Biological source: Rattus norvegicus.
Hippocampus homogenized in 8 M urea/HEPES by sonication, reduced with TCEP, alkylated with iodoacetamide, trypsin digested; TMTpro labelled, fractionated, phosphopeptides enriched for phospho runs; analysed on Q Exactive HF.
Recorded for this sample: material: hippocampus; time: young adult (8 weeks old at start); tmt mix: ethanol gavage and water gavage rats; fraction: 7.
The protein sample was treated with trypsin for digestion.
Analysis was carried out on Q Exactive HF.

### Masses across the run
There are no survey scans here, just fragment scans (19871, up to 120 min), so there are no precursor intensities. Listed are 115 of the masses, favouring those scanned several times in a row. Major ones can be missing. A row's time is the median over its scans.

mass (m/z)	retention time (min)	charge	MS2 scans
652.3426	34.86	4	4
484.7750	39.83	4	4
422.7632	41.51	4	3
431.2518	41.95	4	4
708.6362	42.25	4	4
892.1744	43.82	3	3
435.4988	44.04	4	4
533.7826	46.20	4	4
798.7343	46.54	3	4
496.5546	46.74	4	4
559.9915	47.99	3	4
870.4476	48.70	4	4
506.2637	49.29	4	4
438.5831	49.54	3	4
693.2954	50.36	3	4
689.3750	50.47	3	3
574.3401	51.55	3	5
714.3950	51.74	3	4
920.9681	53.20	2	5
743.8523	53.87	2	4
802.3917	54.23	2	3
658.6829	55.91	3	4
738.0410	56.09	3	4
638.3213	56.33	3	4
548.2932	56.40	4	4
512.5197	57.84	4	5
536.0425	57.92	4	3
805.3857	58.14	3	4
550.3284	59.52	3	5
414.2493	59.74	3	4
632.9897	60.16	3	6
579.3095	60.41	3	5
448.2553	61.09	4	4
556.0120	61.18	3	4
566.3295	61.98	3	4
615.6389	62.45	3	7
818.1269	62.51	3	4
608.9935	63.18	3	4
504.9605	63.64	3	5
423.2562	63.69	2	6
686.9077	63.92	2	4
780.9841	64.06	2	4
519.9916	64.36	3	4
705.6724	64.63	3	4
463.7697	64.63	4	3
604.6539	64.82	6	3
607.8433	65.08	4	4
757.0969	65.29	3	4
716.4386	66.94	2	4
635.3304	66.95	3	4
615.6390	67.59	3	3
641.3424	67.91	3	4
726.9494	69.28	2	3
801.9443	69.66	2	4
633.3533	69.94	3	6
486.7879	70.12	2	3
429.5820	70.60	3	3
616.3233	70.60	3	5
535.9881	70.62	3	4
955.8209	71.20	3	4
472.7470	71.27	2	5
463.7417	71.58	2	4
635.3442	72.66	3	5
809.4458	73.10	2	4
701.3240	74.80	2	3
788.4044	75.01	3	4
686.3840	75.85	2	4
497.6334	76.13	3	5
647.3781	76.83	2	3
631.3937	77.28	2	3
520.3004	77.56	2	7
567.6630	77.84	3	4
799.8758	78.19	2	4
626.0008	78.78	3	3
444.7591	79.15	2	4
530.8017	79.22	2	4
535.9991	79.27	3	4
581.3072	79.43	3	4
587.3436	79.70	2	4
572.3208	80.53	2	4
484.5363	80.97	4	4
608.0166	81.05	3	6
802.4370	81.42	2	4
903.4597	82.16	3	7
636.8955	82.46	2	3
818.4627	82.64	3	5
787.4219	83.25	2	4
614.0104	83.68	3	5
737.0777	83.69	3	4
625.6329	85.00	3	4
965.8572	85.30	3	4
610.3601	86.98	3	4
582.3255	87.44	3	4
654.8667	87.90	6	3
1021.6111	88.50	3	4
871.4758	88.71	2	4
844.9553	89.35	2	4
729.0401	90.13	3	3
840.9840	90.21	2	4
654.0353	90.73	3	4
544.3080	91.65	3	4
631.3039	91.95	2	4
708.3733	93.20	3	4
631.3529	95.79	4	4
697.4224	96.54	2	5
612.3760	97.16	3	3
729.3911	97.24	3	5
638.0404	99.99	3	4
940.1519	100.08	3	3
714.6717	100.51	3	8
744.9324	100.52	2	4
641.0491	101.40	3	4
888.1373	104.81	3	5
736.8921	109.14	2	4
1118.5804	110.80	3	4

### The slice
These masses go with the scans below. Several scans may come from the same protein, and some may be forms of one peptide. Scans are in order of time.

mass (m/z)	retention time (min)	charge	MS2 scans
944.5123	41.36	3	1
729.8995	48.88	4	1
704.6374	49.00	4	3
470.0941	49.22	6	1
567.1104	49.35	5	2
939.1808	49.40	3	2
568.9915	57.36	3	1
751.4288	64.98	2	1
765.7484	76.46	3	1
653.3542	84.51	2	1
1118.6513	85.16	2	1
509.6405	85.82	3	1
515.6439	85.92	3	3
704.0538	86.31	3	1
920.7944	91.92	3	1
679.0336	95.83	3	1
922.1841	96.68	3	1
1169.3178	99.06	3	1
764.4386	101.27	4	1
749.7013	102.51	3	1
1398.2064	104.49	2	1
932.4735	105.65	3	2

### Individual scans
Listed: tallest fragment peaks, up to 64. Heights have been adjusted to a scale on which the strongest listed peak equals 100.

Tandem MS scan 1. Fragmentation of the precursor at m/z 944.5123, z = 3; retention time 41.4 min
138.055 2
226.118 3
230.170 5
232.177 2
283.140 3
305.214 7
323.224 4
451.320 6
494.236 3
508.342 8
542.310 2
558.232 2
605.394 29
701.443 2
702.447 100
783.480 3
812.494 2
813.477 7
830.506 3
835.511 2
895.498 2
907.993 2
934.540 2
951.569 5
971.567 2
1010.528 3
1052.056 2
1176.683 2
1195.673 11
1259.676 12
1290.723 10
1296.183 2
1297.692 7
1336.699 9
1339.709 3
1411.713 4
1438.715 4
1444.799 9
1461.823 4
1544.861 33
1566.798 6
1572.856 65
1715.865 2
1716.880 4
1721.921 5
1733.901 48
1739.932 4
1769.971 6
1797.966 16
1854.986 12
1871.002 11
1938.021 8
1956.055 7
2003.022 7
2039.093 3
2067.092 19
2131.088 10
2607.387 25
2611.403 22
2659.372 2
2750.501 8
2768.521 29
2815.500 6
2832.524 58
Best hit: [+304.2071]-PPQRPAPQGGPGQPQGM[+15.9949]QPPGK[+304.2071]
Confidence: probable
Other contenders: none
From: Synapsin-2 (Syn2, Q63537)
Interpreted peaks:
internal PQ	226.12
internal PQG	283.14
cleaved tag	305.21
y1	451.32
internal PQGGPG	494.24
y2	508.34
internal PQGM[+15.9949]Q	558.23
y3	605.39
y4	702.45
b4	783.48
y5-NH3	813.48
y5	830.51
b6-NH3	934.54
b6	951.57
b8	1176.68
y9-CH4SO	1195.67
y9	1259.68
b10	1290.72
b12	1444.80
a13	1544.86
b13	1572.86
a15	1769.97
b15	1797.97
b16	1854.99
b17-CH4SO	1938.02

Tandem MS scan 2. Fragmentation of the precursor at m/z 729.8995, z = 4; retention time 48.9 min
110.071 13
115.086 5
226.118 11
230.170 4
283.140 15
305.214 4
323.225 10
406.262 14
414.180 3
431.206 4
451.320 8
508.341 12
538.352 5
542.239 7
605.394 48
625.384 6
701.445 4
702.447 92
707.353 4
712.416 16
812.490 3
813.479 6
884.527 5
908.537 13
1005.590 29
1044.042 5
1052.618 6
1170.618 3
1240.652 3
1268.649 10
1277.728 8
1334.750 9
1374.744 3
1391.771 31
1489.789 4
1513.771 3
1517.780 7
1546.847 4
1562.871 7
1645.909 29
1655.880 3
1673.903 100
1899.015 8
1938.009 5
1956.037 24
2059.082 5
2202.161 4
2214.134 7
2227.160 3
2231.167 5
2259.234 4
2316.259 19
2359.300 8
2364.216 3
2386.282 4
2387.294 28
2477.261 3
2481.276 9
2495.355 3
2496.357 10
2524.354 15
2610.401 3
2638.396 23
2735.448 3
Relative to scan 1, the neutral mass is about 85.05 Da heavier. The peaks in common include that scan's y1, y2, y3 and y4.
Best hit: [+304.2071]-TPPQRPAPQGGPGQPQGMQPPGK[+304.2071]
Confidence: secure
Other contenders: none
From: Synapsin-2 (Syn2, Q63537)
Interpreted peaks:
internal PQ	226.12
internal PQG	283.14
cleaved tag	305.21
b1	406.26
internal PQGM	414.18
y1	451.32
y2	508.34
internal PQGMQ	542.24
y3	605.39
y4	702.45
y5-NH3	813.48
b5	884.53
b18 2+	1044.04
b7	1052.62
b9	1277.73
b10	1334.75
b11-NH3	1374.74
b11	1391.77
a14	1645.91
b14-H2O	1655.88
b14	1673.90
b16	1899.02
b17	1956.04

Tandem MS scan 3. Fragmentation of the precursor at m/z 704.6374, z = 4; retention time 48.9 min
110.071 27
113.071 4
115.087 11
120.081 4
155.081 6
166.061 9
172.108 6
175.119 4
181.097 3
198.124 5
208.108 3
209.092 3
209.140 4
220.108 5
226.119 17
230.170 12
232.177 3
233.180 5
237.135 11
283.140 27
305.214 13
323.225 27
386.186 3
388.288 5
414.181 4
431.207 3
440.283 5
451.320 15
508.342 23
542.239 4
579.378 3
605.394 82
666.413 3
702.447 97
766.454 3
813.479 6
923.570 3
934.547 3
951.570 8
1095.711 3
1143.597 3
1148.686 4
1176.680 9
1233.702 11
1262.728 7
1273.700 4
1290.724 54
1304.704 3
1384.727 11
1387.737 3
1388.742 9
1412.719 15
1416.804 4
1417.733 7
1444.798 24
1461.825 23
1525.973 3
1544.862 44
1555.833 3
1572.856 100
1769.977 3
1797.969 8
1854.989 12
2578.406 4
Relative to scan 1, the neutral mass is about 15.99 Da lighter. Recurring here: that scan's b12, b13, b15, b16, y1, y2, y3 and y4.
Best hit: [+304.2071]-PPQRPAPQGGPGQPQGMQPPGK[+304.2071]
Confidence: secure
Other contenders: none
From: Synapsin-2 (Syn2, Q63537)
Interpreted peaks:
internal GP	155.08
internal PQ-CO	198.12
internal PQ	226.12
internal PQG	283.14
cleaved tag	305.21
internal PQGM	414.18
y1	451.32
y2	508.34
internal PQGMQ	542.24
y3	605.39
y4	702.45
b4-NH3	766.45
y5-NH3	813.48
a6	923.57
b6-NH3	934.55
b6	951.57
a8	1148.69
b8	1176.68
b9	1233.70
a10	1262.73
b10-NH3	1273.70
b10	1290.72
a12	1416.80
b12	1444.80
a13	1544.86
b13-NH3	1555.83
b13	1572.86
a15	1769.98
b15	1797.97
b16	1854.99

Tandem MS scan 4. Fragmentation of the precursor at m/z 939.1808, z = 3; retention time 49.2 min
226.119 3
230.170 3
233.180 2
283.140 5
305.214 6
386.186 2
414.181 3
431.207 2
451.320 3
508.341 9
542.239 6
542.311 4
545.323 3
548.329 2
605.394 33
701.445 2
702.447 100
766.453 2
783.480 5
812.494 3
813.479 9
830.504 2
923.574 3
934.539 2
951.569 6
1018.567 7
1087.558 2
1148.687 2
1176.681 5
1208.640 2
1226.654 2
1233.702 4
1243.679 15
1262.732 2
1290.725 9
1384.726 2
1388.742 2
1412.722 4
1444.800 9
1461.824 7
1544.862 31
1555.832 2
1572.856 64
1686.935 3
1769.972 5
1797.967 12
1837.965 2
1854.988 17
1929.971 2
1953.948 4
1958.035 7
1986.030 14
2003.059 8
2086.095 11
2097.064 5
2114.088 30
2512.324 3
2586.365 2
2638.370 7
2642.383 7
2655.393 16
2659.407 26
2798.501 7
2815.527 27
The same neutral mass as scan 3, at another charge and at about the same time. The peaks in common include that scan's b12, b13, b15, b16, y1, y2, y3 and y4.
Best hit: [+304.2071]-PPQRPAPQGGPGQPQGMQPPGK[+304.2071]
Confidence: secure
Other contenders: none
From: Synapsin-2 (Syn2, Q63537)
Interpreted peaks:
internal PQ	226.12
internal PQG	283.14
cleaved tag	305.21
internal PQGM	414.18
y1	451.32
y2	508.34
internal PQGMQ	542.24
y3	605.39
y4	702.45
b4-NH3	766.45
b4	783.48
y5-NH3	813.48
y5	830.50
a6	923.57
b6-NH3	934.54
b6	951.57
y7	1018.57
a8	1148.69
b8	1176.68
y9-NH3	1226.65
b9	1233.70
y9	1243.68
a10	1262.73
b10	1290.73
b12	1444.80
a13	1544.86
b13-NH3	1555.83
b13	1572.86
a15	1769.97
b15	1797.97
b16-NH3	1837.97
b16	1854.99
a17	1958.04
b17	1986.03
a18	2086.10
b18-NH3	2097.06
b18	2114.09
p	2815.53

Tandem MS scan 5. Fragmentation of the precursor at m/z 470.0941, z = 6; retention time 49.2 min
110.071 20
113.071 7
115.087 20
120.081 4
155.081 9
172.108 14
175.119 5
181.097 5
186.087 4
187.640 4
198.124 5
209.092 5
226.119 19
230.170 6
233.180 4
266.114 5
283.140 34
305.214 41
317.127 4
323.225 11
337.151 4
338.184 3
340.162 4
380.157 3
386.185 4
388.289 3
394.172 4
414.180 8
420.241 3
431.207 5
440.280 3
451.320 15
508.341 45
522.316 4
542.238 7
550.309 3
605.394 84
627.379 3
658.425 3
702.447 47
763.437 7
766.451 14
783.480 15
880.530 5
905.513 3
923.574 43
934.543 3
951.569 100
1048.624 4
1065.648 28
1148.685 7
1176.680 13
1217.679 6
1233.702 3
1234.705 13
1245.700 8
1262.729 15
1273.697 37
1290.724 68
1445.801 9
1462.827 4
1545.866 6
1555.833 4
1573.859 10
The same neutral mass as scan 4, at another charge and at about the same time. Recurring here: that scan's b6, b8, b9, b10, y1, y2, y3 and y4.
Best hit: [+304.2071]-PPQRPAPQGGPGQPQGMQPPGK[+304.2071]
Confidence: secure
Other contenders: none
From: Synapsin-2 (Syn2, Q63537)
Interpreted peaks:
internal GP	155.08
internal QG	186.09
internal PQ-CO	198.12
internal PQ	226.12
internal PQG	283.14
cleaved tag	305.21
internal QGM	317.13
internal PQGG	340.16
internal PQGM	414.18
y1	451.32
y2	508.34
internal PQGMQ	542.24
internal PQRPA	550.31
y3	605.39
b3	627.38
y4	702.45
b4-NH3	766.45
b4	783.48
b5	880.53
a6	923.57
b6-NH3	934.54
b6	951.57
b7	1048.62
a8	1148.69
b8	1176.68
b9	1233.70
a10	1262.73
b10-NH3	1273.70
b10	1290.72
b13-NH3	1555.83

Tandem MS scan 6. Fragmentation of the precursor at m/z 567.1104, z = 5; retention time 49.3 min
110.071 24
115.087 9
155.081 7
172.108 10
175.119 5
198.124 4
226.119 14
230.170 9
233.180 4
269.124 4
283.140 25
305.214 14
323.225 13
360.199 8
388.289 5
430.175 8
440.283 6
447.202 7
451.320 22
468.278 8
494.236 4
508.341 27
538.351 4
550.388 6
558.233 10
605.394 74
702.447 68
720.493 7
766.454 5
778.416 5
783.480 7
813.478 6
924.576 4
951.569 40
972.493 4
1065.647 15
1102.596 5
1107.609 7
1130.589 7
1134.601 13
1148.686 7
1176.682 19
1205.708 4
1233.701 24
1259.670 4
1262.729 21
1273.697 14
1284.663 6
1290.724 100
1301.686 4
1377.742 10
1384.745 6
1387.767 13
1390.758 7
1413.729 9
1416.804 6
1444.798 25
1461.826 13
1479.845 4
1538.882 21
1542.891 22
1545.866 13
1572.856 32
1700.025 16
The same neutral mass as scan 1, in a different charge state, but 8 min later. The peaks in common include scan 1's b10, b12, b13, y1, y2, y3, y4 and y9.
Best hit: [+304.2071]-PPQRPAPQGGPGQPQGM[+15.9949]QPPGK[+304.2071]
Confidence: probable
Other contenders: [+304.2071]-PPQRPAPQGGPGQP[+15.9949]QGMQPPGK[+304.2071] (outside chance)
Too few site-determining ions to place the modification firmly.
From: Synapsin-2 (Syn2, Q63537)
Interpreted peaks, assuming the first:
internal GP	155.08
internal PQ-CO	198.12
internal PQ	226.12
internal GGPG	269.12
internal PQG	283.14
cleaved tag	305.21
internal PQGM[+15.9949]	430.18
y1	451.32
internal PQGGPG	494.24
y2	508.34
internal PQGM[+15.9949]Q	558.23
y3	605.39
y4	702.45
b4-NH3	766.45
b4	783.48
y5-NH3	813.48
b6	951.57
a8	1148.69
b8	1176.68
a9	1205.71
b9	1233.70
y9	1259.67
a10	1262.73
b10-NH3	1273.70
b10	1290.72
b11	1387.77
a12	1416.80
b12	1444.80
b13	1572.86

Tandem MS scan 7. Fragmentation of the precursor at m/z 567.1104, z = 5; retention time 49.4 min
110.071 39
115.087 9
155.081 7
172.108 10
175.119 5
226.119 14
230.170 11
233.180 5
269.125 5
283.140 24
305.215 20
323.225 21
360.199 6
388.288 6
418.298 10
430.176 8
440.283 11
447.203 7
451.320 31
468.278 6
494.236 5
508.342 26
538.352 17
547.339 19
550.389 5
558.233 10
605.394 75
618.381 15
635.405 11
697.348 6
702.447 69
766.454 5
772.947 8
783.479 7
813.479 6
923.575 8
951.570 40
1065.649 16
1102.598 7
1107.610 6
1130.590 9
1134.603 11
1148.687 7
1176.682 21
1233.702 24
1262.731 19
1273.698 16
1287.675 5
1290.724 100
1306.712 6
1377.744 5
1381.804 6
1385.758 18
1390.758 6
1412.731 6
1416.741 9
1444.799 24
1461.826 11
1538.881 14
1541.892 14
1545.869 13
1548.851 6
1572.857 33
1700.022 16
Same precursor as scan 6 and at about the same time. The peaks in common include scan 6's b9, b10, b12, b13, y1, y2, y3 and y4.
Best hit: [+304.2071]-PPQRPAPQGGPGQPQGM[+15.9949]QPPGK[+304.2071]
Confidence: probable
Other contenders: [+304.2071]-PPQRPAPQGGP[+15.9949]GQPQGMQPPGK[+304.2071] (outside chance); [+304.2071]-PPQRPAPQGGPGQP[+15.9949]QGMQPPGK[+304.2071] (outside chance)
Too few site-determining ions to place the modification firmly.
From: Synapsin-2 (Syn2, Q63537)
Interpreted peaks, assuming the first:
internal GP	155.08
internal PQ	226.12
internal GGPG	269.13
internal PQG	283.14
cleaved tag	305.22
internal PQGM[+15.9949]	430.18
y1	451.32
internal PQGGPG	494.24
y2	508.34
internal PQGM[+15.9949]Q	558.23
y3	605.39
y4	702.45
b4-NH3	766.45
b4	783.48
y5-NH3	813.48
a6	923.58
b6	951.57
a8	1148.69
b8	1176.68
b9	1233.70
a10	1262.73
b10-NH3	1273.70
b10	1290.72
b12	1444.80
b13	1572.86

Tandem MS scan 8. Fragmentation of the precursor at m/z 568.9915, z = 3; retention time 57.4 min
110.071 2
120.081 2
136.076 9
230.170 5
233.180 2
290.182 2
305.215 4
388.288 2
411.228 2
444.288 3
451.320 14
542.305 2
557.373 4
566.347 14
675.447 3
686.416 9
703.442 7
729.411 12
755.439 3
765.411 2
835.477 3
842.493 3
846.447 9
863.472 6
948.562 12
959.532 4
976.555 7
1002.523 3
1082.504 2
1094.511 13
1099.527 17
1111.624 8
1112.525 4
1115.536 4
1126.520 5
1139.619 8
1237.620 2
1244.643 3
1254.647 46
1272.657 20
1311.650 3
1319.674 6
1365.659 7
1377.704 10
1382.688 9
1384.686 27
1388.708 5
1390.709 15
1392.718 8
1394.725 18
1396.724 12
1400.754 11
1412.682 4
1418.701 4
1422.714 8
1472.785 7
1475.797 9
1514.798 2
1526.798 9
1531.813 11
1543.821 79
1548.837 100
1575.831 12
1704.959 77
Best hit: [+304.2071]-RLEC[+57.0215]LYDK[+304.2071]
Confidence: secure
Other contenders: none
From: Protein transport protein Sec31A (Sec31a, Q9Z2Q1)
Interpreted peaks:
Y immonium	136.08
cleaved tag	305.22
y1	451.32
b2-NH3	557.37
y2	566.35
a3	675.45
b3-NH3	686.42
b3	703.44
y3	729.41
a4	835.48
y4	842.49
b4-NH3	846.45
b4	863.47
a5	948.56
b5-NH3	959.53
b5	976.56
y5	1002.52
a6	1111.62
b6	1139.62
b7-NH3	1237.62
y7	1244.64
b7	1254.65
p	1704.96

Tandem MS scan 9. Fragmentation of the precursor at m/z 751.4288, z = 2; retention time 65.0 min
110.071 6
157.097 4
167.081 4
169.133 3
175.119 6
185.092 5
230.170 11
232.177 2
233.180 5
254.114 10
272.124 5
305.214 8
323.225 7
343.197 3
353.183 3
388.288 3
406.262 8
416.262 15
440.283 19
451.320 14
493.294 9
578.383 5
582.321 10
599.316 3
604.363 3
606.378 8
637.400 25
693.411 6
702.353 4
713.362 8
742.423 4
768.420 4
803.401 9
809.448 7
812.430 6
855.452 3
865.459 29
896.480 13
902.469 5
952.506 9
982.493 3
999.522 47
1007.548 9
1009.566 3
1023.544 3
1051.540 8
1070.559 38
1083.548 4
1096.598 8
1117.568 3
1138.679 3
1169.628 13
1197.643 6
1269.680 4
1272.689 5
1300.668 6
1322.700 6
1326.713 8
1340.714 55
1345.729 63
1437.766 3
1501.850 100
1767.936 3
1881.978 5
Best hit: [+304.2071]-TSISGN[+0.9840]WK[+304.2071]
Confidence: probable
Other contenders: none
From: Synapsin-2 (Syn2, Q63537) (or a close relative)
Interpreted peaks:
cleaved tag	305.21
b1	406.26
y1	451.32
b2	493.29
a3	578.38
b3	606.38
y2	637.40
b4	693.41
p-H2O 2+	742.42
y4	809.45
b6	865.46
y5	896.48
y6	1009.57
a7	1023.54
b7	1051.54
y7	1096.60
p	1501.85

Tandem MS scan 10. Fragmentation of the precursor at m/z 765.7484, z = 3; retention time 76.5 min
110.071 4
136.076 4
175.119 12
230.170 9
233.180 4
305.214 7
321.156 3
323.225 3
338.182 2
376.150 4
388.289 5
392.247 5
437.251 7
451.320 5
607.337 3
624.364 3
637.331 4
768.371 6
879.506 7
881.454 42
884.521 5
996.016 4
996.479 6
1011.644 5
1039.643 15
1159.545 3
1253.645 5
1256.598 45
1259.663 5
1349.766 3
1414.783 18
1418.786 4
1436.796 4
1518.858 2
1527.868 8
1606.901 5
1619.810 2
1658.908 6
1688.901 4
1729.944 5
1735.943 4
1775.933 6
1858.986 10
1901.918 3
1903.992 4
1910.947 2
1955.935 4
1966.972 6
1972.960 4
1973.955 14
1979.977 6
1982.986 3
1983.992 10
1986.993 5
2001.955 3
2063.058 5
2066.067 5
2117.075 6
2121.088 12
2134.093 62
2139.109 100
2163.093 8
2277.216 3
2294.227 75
Best hit: [+304.2071]-SQSK[+304.2071]PYDIMAEVYR
Confidence: secure
Other contenders: none
From: 5'-AMP-activated protein kinase catalytic subunit alpha-2 (Prkaa2, Q09137)
Interpreted peaks:
Y immonium	136.08
y1	175.12
cleaved tag	305.21
y2-NH3	321.16
y2	338.18
internal PYD	376.15
b1	392.25
y3	437.25
b3	607.34
y5	637.33
y6	768.37
y7	881.45
y8	996.48
a4	1011.64
b4	1039.64
y9	1159.55
y10	1256.60
b7	1414.78
b8	1527.87
b9	1658.91
y11	1688.90
b10	1729.94
y12	1775.93
b11	1858.99
y13	1903.99

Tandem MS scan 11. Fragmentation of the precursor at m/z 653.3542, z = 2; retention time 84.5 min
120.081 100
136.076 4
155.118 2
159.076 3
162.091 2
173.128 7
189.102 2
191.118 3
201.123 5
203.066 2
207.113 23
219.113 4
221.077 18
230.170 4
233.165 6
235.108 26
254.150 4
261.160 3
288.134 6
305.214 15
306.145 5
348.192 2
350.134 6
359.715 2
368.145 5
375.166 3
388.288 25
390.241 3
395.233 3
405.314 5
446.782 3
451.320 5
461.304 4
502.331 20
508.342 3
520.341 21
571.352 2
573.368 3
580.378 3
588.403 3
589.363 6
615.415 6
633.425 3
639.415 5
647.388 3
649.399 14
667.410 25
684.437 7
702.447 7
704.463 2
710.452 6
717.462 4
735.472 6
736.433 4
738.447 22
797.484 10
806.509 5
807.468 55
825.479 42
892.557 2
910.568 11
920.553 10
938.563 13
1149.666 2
Best hit: K[+304.2071]SFASLFSD
Confidence: probable
Other contenders: none
From: Synapsin-2 (Syn2, Q63537) (or a close relative)
Interpreted peaks:
F immonium	120.08
internal AS	159.08
internal SL-CO	173.13
internal FA-CO	191.12
internal SL	201.12
y2-H2O	203.07
internal SF-CO	207.11
internal FA	219.11
y2	221.08
internal LF-CO	233.17
internal SF	235.11
internal LF	261.16
internal SFA-H2O	288.13
cleaved tag	305.21
internal SFA	306.15
internal SLF	348.19
y3-H2O	350.13
y3	368.15
a1	405.31
b2-H2O	502.33
b2	520.34
a3	639.42
b3-H2O	649.40
b3	667.41
a4	710.45
b4	738.45
a5	797.48
b5-H2O	807.47
b5	825.48
a6	910.57
b6-H2O	920.55
b6	938.56

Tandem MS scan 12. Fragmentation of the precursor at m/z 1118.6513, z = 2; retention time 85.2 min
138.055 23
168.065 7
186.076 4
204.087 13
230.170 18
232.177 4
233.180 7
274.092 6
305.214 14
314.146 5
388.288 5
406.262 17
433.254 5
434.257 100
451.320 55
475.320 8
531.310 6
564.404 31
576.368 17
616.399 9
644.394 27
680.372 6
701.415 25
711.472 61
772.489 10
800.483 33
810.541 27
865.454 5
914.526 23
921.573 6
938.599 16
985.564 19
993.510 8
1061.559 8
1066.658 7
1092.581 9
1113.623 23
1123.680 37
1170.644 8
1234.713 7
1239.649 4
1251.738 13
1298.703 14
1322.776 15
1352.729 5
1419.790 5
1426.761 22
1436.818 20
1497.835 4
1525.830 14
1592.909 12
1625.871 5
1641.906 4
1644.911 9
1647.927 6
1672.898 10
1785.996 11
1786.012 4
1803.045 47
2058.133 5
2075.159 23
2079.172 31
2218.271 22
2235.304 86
Best hit: [+304.2071]-EPLGVNAQGQQVFLK[+304.2071]
Confidence: secure
Other contenders: none
From: Cytoplasmic aconitate hydratase (Aco1, Q63270)
Interpreted peaks:
cleaved tag	305.21
internal NAQ	314.15
a1	406.26
b1	434.26
y1	451.32
b2	531.31
y2	564.40
a3	616.40
b3	644.39
b4	701.42
y3	711.47
a5	772.49
b5	800.48
y4	810.54
b6	914.53
y5-NH3	921.57
y5	938.60
b7	985.56
y6	1066.66
b8	1113.62
y7	1123.68
b9	1170.64
y8-NH3	1234.71
y8	1251.74
b10	1298.70
y9	1322.78
y10-NH3	1419.79
b11	1426.76
y10	1436.82
a12	1497.84
b12	1525.83
y12	1592.91
a13	1644.91
b13	1672.90
b14	1786.00
y14-NH3	1786.01
y14	1803.05

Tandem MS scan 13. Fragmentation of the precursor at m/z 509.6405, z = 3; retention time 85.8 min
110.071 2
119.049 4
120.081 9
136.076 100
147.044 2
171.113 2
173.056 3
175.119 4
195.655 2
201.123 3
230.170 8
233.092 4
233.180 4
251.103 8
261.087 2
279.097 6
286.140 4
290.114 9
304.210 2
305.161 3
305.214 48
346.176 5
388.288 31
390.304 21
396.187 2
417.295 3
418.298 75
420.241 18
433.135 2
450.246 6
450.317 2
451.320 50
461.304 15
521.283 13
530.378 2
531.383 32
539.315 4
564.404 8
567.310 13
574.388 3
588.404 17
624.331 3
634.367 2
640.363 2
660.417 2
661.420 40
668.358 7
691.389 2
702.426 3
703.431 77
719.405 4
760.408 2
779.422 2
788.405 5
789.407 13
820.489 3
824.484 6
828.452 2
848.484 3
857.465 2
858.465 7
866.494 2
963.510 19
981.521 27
Best hit: [+304.2071]-ILGDYD[-18.0106]IK[+304.2071]
Confidence: probable
Other contenders: none
From: Synapsin-2 (Syn2, Q63537)
Interpreted peaks:
Y immonium	136.08
internal LG	171.11
internal GD	173.06
internal YD[-18.0106]-CO	233.09
internal DY-CO	251.10
internal YD[-18.0106]	261.09
internal DY	279.10
internal LGD	286.14
cleaved tag	305.21
a1	390.30
b1	418.30
internal GDYD[-18.0106]	433.14
y1	451.32
b2	531.38
y2	564.40
b3	588.40
y3	661.42
b4	703.43
y4	824.48
b5-H2O	848.48
b5	866.49
b6	963.51

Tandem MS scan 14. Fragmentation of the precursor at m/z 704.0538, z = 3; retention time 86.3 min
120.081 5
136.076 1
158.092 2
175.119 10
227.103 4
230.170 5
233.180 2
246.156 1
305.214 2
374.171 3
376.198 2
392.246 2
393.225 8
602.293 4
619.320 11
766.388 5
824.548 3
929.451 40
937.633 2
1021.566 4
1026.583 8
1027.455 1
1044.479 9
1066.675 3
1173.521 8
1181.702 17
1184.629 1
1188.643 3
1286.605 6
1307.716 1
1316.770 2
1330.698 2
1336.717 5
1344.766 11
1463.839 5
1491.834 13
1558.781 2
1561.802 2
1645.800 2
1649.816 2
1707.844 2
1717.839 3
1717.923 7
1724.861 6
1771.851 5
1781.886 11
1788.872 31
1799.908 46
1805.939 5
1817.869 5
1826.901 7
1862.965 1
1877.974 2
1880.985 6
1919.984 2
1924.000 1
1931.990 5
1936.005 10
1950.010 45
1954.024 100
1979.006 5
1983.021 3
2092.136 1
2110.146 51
Best hit: [+304.2071]-SK[+304.2071]IEDYFPEFAR
Confidence: secure
Other contenders: none
From: Guanine nucleotide-binding protein G(s) subunit alpha isoforms short (Gnas, P63095)
Interpreted peaks:
F immonium	120.08
Y immonium	136.08
y1-NH3	158.09
y1	175.12
y2	246.16
cleaved tag	305.21
internal FPE	374.17
y3-NH3	376.20
b1	392.25
y3	393.23
y5-NH3	602.29
y5	619.32
y6	766.39
b2	824.55
y7	929.45
b3	937.63
y8-NH3	1027.46
y8	1044.48
b4	1066.68
y9	1173.52
b5	1181.70
y10	1286.61
a6	1316.77
b6	1344.77
a7	1463.84
b7	1491.83
b9	1717.92
p	2110.15

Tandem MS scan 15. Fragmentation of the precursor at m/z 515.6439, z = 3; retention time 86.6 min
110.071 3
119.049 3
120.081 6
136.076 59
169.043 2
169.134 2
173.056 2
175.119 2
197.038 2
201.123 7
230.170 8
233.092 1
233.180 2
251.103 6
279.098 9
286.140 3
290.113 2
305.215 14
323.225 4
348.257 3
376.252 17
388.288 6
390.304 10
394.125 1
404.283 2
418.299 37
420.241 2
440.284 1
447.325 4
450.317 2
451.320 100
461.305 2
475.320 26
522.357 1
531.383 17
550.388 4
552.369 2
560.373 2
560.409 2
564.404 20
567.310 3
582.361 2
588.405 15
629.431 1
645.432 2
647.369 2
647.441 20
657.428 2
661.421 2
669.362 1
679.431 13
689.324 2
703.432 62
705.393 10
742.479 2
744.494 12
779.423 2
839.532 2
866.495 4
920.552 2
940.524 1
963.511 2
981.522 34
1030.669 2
Against scan 13, this peptide measures about 18.01 Da heavier. The peaks in common include scan 13's b1, b2, b3, b4, b5, y1 and y2. Shifted by that mass: that scan's b6 to 981.52, y3 to 679.43.
Best hit: [+304.2071]-ILGDYDIK[+304.2071]
Confidence: secure
Other contenders: none
From: Synapsin-2 (Syn2, Q63537)
Interpreted peaks:
Y immonium	136.08
internal GD	173.06
internal DY-CO	251.10
internal DY	279.10
internal LGD	286.14
cleaved tag	305.22
a1	390.30
internal DYD	394.13
b1	418.30
y1	451.32
b2	531.38
a3	560.41
y2	564.40
b3	588.41
y3-H2O	661.42
y3	679.43
b4	703.43
b5	866.50
b6-H2O	963.51
b6	981.52

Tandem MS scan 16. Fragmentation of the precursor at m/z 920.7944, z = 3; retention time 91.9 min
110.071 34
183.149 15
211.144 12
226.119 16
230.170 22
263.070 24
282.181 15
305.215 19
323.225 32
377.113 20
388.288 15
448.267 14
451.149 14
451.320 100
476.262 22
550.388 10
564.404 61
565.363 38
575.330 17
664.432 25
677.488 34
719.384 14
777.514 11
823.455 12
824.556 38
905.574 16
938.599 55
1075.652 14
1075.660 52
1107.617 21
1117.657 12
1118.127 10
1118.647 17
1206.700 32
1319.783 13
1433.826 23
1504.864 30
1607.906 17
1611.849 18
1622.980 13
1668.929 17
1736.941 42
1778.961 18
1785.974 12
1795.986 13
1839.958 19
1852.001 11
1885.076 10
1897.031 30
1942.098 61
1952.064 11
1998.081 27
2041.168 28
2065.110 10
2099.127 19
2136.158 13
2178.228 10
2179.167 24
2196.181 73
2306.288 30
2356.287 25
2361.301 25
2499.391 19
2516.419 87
Best hit: STM[+15.9949]DNPTTTQYANLMHNFILK[+304.2071]
Confidence: secure
Other contenders: none
From: Dynein light chain roadblock-type 1 (Dynlrb1, P62628)
Interpreted peaks:
H immonium	110.07
internal M[+15.9949]D	263.07
cleaved tag	305.22
internal M[+15.9949]DN	377.11
b4	451.15
y1	451.32
y2	564.40
y3	677.49
y4	824.56
y5	938.60
y6	1075.66
y7	1206.70
y8	1319.78
y9	1433.83
y10	1504.86
y12-NH3	1778.96
y12	1795.99
y13	1897.03
y14	1998.08
y15	2099.13
y16-NH3	2179.17
y16	2196.18

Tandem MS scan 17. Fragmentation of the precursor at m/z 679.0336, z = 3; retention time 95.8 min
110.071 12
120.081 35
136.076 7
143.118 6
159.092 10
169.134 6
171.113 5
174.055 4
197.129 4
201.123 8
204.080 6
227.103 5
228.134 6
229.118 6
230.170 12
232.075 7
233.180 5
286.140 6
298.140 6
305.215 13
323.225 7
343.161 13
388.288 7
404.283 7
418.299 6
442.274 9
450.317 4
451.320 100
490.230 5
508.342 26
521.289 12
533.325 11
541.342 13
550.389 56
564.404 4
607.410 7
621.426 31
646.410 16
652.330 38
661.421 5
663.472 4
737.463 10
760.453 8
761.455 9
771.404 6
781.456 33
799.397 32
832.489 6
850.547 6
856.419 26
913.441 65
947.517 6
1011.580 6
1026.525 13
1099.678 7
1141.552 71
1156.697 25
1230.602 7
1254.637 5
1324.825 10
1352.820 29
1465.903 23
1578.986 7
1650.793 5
Best hit: [+304.2071]-SEMFGGLDIC[+57.0215]AVK[+304.2071]
Confidence: secure
Other contenders: none
From: Synapsin-2 (Syn2, Q63537) (or a close relative)
Interpreted peaks:
F immonium	120.08
internal GL-CO	143.12
internal GL	171.11
internal LD-CO	201.12
internal C[+57.0215]A-CO	204.08
internal GGL	228.13
internal LD	229.12
internal C[+57.0215]A	232.08
internal GLD	286.14
cleaved tag	305.22
internal GGLD	343.16
y1	451.32
b2	521.29
y2	550.39
y3	621.43
b3	652.33
a4	771.40
y4	781.46
b4	799.40
b5	856.42
b6	913.44
b7	1026.53
b8	1141.55
b9	1254.64

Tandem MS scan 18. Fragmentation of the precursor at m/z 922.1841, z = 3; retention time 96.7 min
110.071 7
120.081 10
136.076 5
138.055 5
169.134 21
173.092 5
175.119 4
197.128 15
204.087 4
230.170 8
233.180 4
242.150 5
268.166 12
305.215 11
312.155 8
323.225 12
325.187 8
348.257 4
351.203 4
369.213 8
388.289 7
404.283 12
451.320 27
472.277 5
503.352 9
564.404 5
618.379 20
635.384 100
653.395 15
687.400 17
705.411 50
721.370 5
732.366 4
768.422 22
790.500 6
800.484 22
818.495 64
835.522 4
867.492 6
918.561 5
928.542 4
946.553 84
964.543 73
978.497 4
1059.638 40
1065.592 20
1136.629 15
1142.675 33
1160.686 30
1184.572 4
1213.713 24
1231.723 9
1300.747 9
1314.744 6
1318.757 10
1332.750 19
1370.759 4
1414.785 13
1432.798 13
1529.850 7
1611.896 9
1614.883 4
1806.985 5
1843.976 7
Best hit: [+304.2071]-VVDSLQLTASNPVATPVDW[+15.9949]K[+304.2071]
Confidence: probable
Other contenders: none
From: Peroxiredoxin-6 (Prdx6, O35244)
Interpreted peaks:
internal PV-CO	169.13
internal TA	173.09
internal PV	197.13
internal LQ	242.15
internal PVA	268.17
cleaved tag	305.22
internal PVD	312.16
internal PVAT	369.21
b1	404.28
y1	451.32
b2	503.35
b3	618.38
y2-H2O	635.38
y2	653.40
b4-H2O	687.40
b4	705.41
y3	768.42
a5	790.50
b5-H2O	800.48
b5	818.50
y4	867.49
a6	918.56
b6-H2O	928.54
b6	946.55
y5	964.54
b7	1059.64
y6	1065.59
y7	1136.63
b8-H2O	1142.68
b8	1160.69
b9-H2O	1213.71
b9	1231.72
b10-H2O	1300.75
y9-H2O	1314.74
b10	1318.76
y9	1332.75
b11-H2O	1414.79
b11	1432.80
b12	1529.85
b13-NH3	1611.90

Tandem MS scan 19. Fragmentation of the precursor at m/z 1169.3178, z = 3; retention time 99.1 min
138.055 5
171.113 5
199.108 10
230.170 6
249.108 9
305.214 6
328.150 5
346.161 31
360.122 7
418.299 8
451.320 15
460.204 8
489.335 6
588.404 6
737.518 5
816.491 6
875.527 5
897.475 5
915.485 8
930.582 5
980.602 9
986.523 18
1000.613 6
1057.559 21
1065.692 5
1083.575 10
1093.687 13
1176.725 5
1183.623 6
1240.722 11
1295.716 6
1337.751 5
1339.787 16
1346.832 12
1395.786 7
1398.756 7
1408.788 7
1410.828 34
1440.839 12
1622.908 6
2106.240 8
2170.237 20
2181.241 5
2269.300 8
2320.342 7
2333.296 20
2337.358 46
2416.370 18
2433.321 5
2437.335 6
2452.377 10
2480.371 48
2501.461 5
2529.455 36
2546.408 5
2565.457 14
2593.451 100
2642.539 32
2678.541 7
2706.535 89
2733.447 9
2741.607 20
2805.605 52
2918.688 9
Best hit: [+304.2071]-K[+304.2071]NEIM[+15.9949]VAPDK[+304.2071]DYFLIVIQNPTE
Confidence: secure
Other contenders: none
From: Dynein light chain roadblock-type 1 (Dynlrb1, P62628)
Interpreted peaks:
internal VA	171.11
internal PT	199.11
y2	249.11
cleaved tag	305.21
y3-H2O	328.15
y3	346.16
y4	460.20
b1	737.52
b3	980.60
a4	1065.69
b4	1093.69
b5-CH4SO	1176.73
b5	1240.72
b6	1339.79
b7-CH4SO	1346.83
b7	1410.83
b9	1622.91
b11-CH4SO	2106.24
b11	2170.24
b12-CH4SO	2269.30
b12	2333.30
b13-CH4SO	2416.37
a13	2452.38
b13	2480.37
b14-CH4SO	2529.46
a14	2565.46
b14	2593.45
b15-CH4SO	2642.54
a15	2678.54
b15	2706.54
b16-CH4SO	2741.61
b16	2805.61
b17	2918.69

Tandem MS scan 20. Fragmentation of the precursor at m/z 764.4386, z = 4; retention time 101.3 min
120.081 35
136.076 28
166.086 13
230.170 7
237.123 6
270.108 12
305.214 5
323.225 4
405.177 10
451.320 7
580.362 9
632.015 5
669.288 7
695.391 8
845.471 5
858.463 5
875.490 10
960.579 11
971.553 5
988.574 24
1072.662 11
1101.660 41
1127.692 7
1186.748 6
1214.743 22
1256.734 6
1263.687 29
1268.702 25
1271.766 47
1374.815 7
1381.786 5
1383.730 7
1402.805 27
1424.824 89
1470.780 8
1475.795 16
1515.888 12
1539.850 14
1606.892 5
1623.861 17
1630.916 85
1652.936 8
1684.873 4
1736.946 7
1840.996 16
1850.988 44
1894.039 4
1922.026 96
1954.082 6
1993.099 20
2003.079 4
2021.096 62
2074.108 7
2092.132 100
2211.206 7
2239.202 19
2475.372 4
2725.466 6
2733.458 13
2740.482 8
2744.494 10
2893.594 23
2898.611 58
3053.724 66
Best hit: [+304.2071]-DRDLAILLGMLDPAEK[+304.2071]DEK[+304.2071]
Confidence: secure
Other contenders: none
From: Peroxiredoxin-6 (Prdx6, O35244)
Interpreted peaks:
cleaved tag	305.21
y1	451.32
y2	580.36
y3	695.39
internal PAEK[+304.2071]D	845.47
b5-NH3	858.46
b5	875.49
a6	960.58
b6-NH3	971.55
b6	988.57
b7	1101.66
y4	1127.69
a8	1186.75
b8	1214.74
y5	1256.73
b9	1271.77
a10	1374.82
b10	1402.81
y7	1424.82
b11	1515.89
y8	1539.85
b12	1630.92
y9	1652.94
y11	1841.00
y12	1954.08
b17	2475.37

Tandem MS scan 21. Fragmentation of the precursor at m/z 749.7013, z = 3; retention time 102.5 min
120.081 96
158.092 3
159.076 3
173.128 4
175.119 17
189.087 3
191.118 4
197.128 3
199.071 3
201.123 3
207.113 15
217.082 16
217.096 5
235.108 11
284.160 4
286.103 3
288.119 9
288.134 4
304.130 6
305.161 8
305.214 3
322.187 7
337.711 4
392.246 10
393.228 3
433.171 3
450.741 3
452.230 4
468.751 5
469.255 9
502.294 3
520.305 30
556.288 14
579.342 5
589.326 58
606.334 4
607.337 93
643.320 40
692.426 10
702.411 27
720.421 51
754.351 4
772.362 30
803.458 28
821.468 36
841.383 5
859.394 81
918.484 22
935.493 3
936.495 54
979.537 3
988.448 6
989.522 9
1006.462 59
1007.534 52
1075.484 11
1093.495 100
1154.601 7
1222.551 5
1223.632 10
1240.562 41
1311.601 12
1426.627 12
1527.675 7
Best hit: [+304.2071]-SQSLTN[+0.9840]AFSFSESSFFR
Confidence: secure
Other contenders: none
From: Synapsin-2 (Syn2, Q63537)
Interpreted peaks:
F immonium	120.08
y1-NH3	158.09
internal SL-CO	173.13
y1	175.12
internal TN[+0.9840]-CO	189.09
internal TN[+0.9840]-H2O	199.07
internal SL	201.12
internal FS-CO	207.11
internal TN[+0.9840]	217.08
internal FS-H2O	217.10
internal FS	235.11
internal TN[+0.9840]A	288.12
y2-NH3	305.16
cleaved tag	305.21
y2	322.19
b1	392.25
y3-NH3	452.23
y3	469.26
b2-H2O	502.29
b2	520.31
y4	556.29
a3	579.34
b3-H2O	589.33
b3	607.34
y5	643.32
a4	692.43
b4-H2O	702.41
b4	720.42
y6-H2O	754.35
y6	772.36
b5-H2O	803.46
b5	821.47
y7-H2O	841.38
y7	859.39
b6-H2O	918.48
b6	936.50
a7	979.54
y8-H2O	988.45
b7-H2O	989.52
y8	1006.46
b7	1007.53
y9-H2O	1075.48
y9	1093.50
b8	1154.60
y10-H2O	1222.55
b9-H2O	1223.63
y10	1240.56
y11	1311.60
y12	1426.63
y13	1527.68

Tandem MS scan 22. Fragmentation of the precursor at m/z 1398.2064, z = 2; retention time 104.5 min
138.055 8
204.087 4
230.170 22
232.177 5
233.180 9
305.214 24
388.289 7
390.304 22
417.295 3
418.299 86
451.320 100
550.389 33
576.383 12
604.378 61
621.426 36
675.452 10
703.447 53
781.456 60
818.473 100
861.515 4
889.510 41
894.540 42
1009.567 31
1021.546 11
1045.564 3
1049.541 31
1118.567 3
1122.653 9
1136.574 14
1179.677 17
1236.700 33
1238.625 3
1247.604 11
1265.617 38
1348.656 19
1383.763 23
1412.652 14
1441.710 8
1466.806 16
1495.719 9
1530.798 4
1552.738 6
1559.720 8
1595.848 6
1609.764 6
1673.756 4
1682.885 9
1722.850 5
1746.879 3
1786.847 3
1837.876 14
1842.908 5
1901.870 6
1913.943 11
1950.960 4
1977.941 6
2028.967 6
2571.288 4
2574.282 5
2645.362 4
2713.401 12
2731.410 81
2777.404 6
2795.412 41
Relative to scan 17, this peptide measures about 760.32 Da heavier. The peaks in common include scan 17's y1, y2, y3 and y4. Shifted by that mass: scan 17's b3 to 1412.65 (b9 here), b4 to 1559.72 (b10 here), b6 to 1673.76 (b12 here), b7 to 1786.85 (b13 here), b8 to 1901.87 (b14 here).
Best hit: [+304.2071]-LWVDAC[+57.0215]SEM[+15.9949]FGGLDIC[+57.0215]AVK[+304.2071]
Confidence: secure
Other contenders: none
From: Synapsin-2 (Syn2, Q63537)
Interpreted peaks:
cleaved tag	305.21
a1	390.30
b1	418.30
y1	451.32
y2	550.39
a2	576.38
b2	604.38
y3	621.43
a3	675.45
b3	703.45
y4	781.46
b4	818.47
a5	861.52
b5	889.51
y5	894.54
y6	1009.57
a6	1021.55
b6	1049.54
b7-H2O	1118.57
y7	1122.65
b7	1136.57
y8	1179.68
y9	1236.70
b8-H2O	1247.60
b8	1265.62
b9-CH4SO	1348.66
y10	1383.76
b9	1412.65
y11-CH4SO	1466.81
b10-CH4SO	1495.72
y11	1530.80
b11-CH4SO	1552.74
b10	1559.72
y12-CH4SO	1595.85
b12-CH4SO	1609.76
b12	1673.76
y13-CH4SO	1682.89
b13-CH4SO	1722.85
y13	1746.88
b13	1786.85
b14-CH4SO	1837.88
y14-CH4SO	1842.91
b14	1901.87
y15-CH4SO	1913.94
b15-CH4SO	1950.96
y15	1977.94
y16-CH4SO	2028.97
p	2795.41

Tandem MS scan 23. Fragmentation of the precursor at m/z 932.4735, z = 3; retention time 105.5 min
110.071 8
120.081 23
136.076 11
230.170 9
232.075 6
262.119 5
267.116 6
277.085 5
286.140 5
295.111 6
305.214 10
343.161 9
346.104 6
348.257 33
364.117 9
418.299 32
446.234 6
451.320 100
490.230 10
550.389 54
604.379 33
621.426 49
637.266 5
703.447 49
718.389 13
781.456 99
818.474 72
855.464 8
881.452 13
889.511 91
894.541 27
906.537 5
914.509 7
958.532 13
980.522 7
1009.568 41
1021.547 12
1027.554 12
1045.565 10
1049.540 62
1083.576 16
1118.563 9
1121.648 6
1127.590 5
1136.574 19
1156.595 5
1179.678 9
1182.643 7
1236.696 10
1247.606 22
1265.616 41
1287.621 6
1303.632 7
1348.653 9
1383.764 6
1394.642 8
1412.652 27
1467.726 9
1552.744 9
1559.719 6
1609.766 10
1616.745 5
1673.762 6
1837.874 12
The same neutral mass as scan 22, at another charge. The peaks in common include scan 22's y2, y3, y4, y5, y6, y8, y9 and y10.
Best hit: [+304.2071]-LWVDAC[+57.0215]SEM[+15.9949]FGGLDIC[+57.0215]AVK[+304.2071]
Confidence: secure
Other contenders: none
From: Synapsin-2 (Syn2, Q63537)
Interpreted peaks:
F immonium	120.08
internal AC[+57.0215]	232.08
internal FGG	262.12
internal M[+15.9949]F-CO	267.12
internal EM[+15.9949]	277.09
internal VDA	286.14
internal M[+15.9949]F	295.11
cleaved tag	305.21
internal GGLD	343.16
internal SEM[+15.9949]-H2O	346.10
internal SEM[+15.9949]	364.12
b1	418.30
y1	451.32
y2	550.39
b2	604.38
y3	621.43
b3	703.45
y4	781.46
b4	818.47
b5	889.51
y5	894.54
y6	1009.57
a6	1021.55
b6	1049.54
b7-H2O	1118.56
b7	1136.57
y8	1179.68
y9	1236.70
b8-H2O	1247.61
b8	1265.62
b9-CH4SO	1348.65
y10	1383.76
b9-H2O	1394.64
b9	1412.65
b11-CH4SO	1552.74
b10	1559.72
b12-CH4SO	1609.77
b11	1616.75
b12	1673.76
b14-CH4SO	1837.87

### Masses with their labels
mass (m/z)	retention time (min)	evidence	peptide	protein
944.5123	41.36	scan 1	[+304.2071]-PPQRPAPQGGPGQPQGM[+15.9949]QPPGK[+304.2071]	Syn2
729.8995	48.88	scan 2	[+304.2071]-TPPQRPAPQGGPGQPQGMQPPGK[+304.2071]	Syn2
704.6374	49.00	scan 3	[+304.2071]-PPQRPAPQGGPGQPQGMQPPGK[+304.2071]	Syn2
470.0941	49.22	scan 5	[+304.2071]-PPQRPAPQGGPGQPQGMQPPGK[+304.2071]	Syn2
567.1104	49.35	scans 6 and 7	[+304.2071]-PPQRPAPQGGPGQPQGM[+15.9949]QPPGK[+304.2071] (site uncertain)	Syn2
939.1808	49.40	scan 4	[+304.2071]-PPQRPAPQGGPGQPQGMQPPGK[+304.2071]	Syn2
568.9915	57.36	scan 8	[+304.2071]-RLEC[+57.0215]LYDK[+304.2071]	Sec31a
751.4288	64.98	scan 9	[+304.2071]-TSISGN[+0.9840]WK[+304.2071]	Syn2 (or a close relative)
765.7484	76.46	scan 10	[+304.2071]-SQSK[+304.2071]PYDIMAEVYR	Prkaa2
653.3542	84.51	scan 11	K[+304.2071]SFASLFSD	Syn2 (or a close relative)
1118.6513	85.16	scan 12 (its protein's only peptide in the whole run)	[+304.2071]-EPLGVNAQGQQVFLK[+304.2071]	Aco1 (rests on one peptide)
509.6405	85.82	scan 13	[+304.2071]-ILGDYD[-18.0106]IK[+304.2071]	Syn2
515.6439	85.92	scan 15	[+304.2071]-ILGDYDIK[+304.2071]	Syn2
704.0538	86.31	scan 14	[+304.2071]-SK[+304.2071]IEDYFPEFAR	Gnas
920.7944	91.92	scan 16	STM[+15.9949]DNPTTTQYANLMHNFILK[+304.2071]	Dynlrb1
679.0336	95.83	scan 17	[+304.2071]-SEMFGGLDIC[+57.0215]AVK[+304.2071]	Syn2 (or a close relative)
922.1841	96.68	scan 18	[+304.2071]-VVDSLQLTASNPVATPVDW[+15.9949]K[+304.2071]	Prdx6
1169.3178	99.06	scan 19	[+304.2071]-K[+304.2071]NEIM[+15.9949]VAPDK[+304.2071]DYFLIVIQNPTE	Dynlrb1
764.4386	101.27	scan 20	[+304.2071]-DRDLAILLGMLDPAEK[+304.2071]DEK[+304.2071]	Prdx6
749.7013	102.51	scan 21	[+304.2071]-SQSLTN[+0.9840]AFSFSESSFFR	Syn2
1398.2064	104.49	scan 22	[+304.2071]-LWVDAC[+57.0215]SEM[+15.9949]FGGLDIC[+57.0215]AVK[+304.2071]	Syn2
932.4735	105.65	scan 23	[+304.2071]-LWVDAC[+57.0215]SEM[+15.9949]FGGLDIC[+57.0215]AVK[+304.2071]	Syn2

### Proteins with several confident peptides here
- Scans 1, 2, 3, 4, 5, 6, 7, 9, 11, 13, 15, 17, 21, 22 and 23: 8 peptides of Synapsin-2 (Syn2, Q63537). These scans cover residues 136-143, 330-337, 356-374, 449-471, 544-560 and 578-586 of its 586 residues. 3 of the peptides could also come from a close relative.
- Scans 16 and 19: 2 peptides of Dynein light chain roadblock-type 1 (Dynlrb1, P62628). These scans cover residues 32-52 and 75-96 of its 96 residues.
- Scans 18 and 20: 2 peptides of Peroxiredoxin-6 (Prdx6, O35244). These scans cover residues 107-125 and 163-182 of its 224 residues.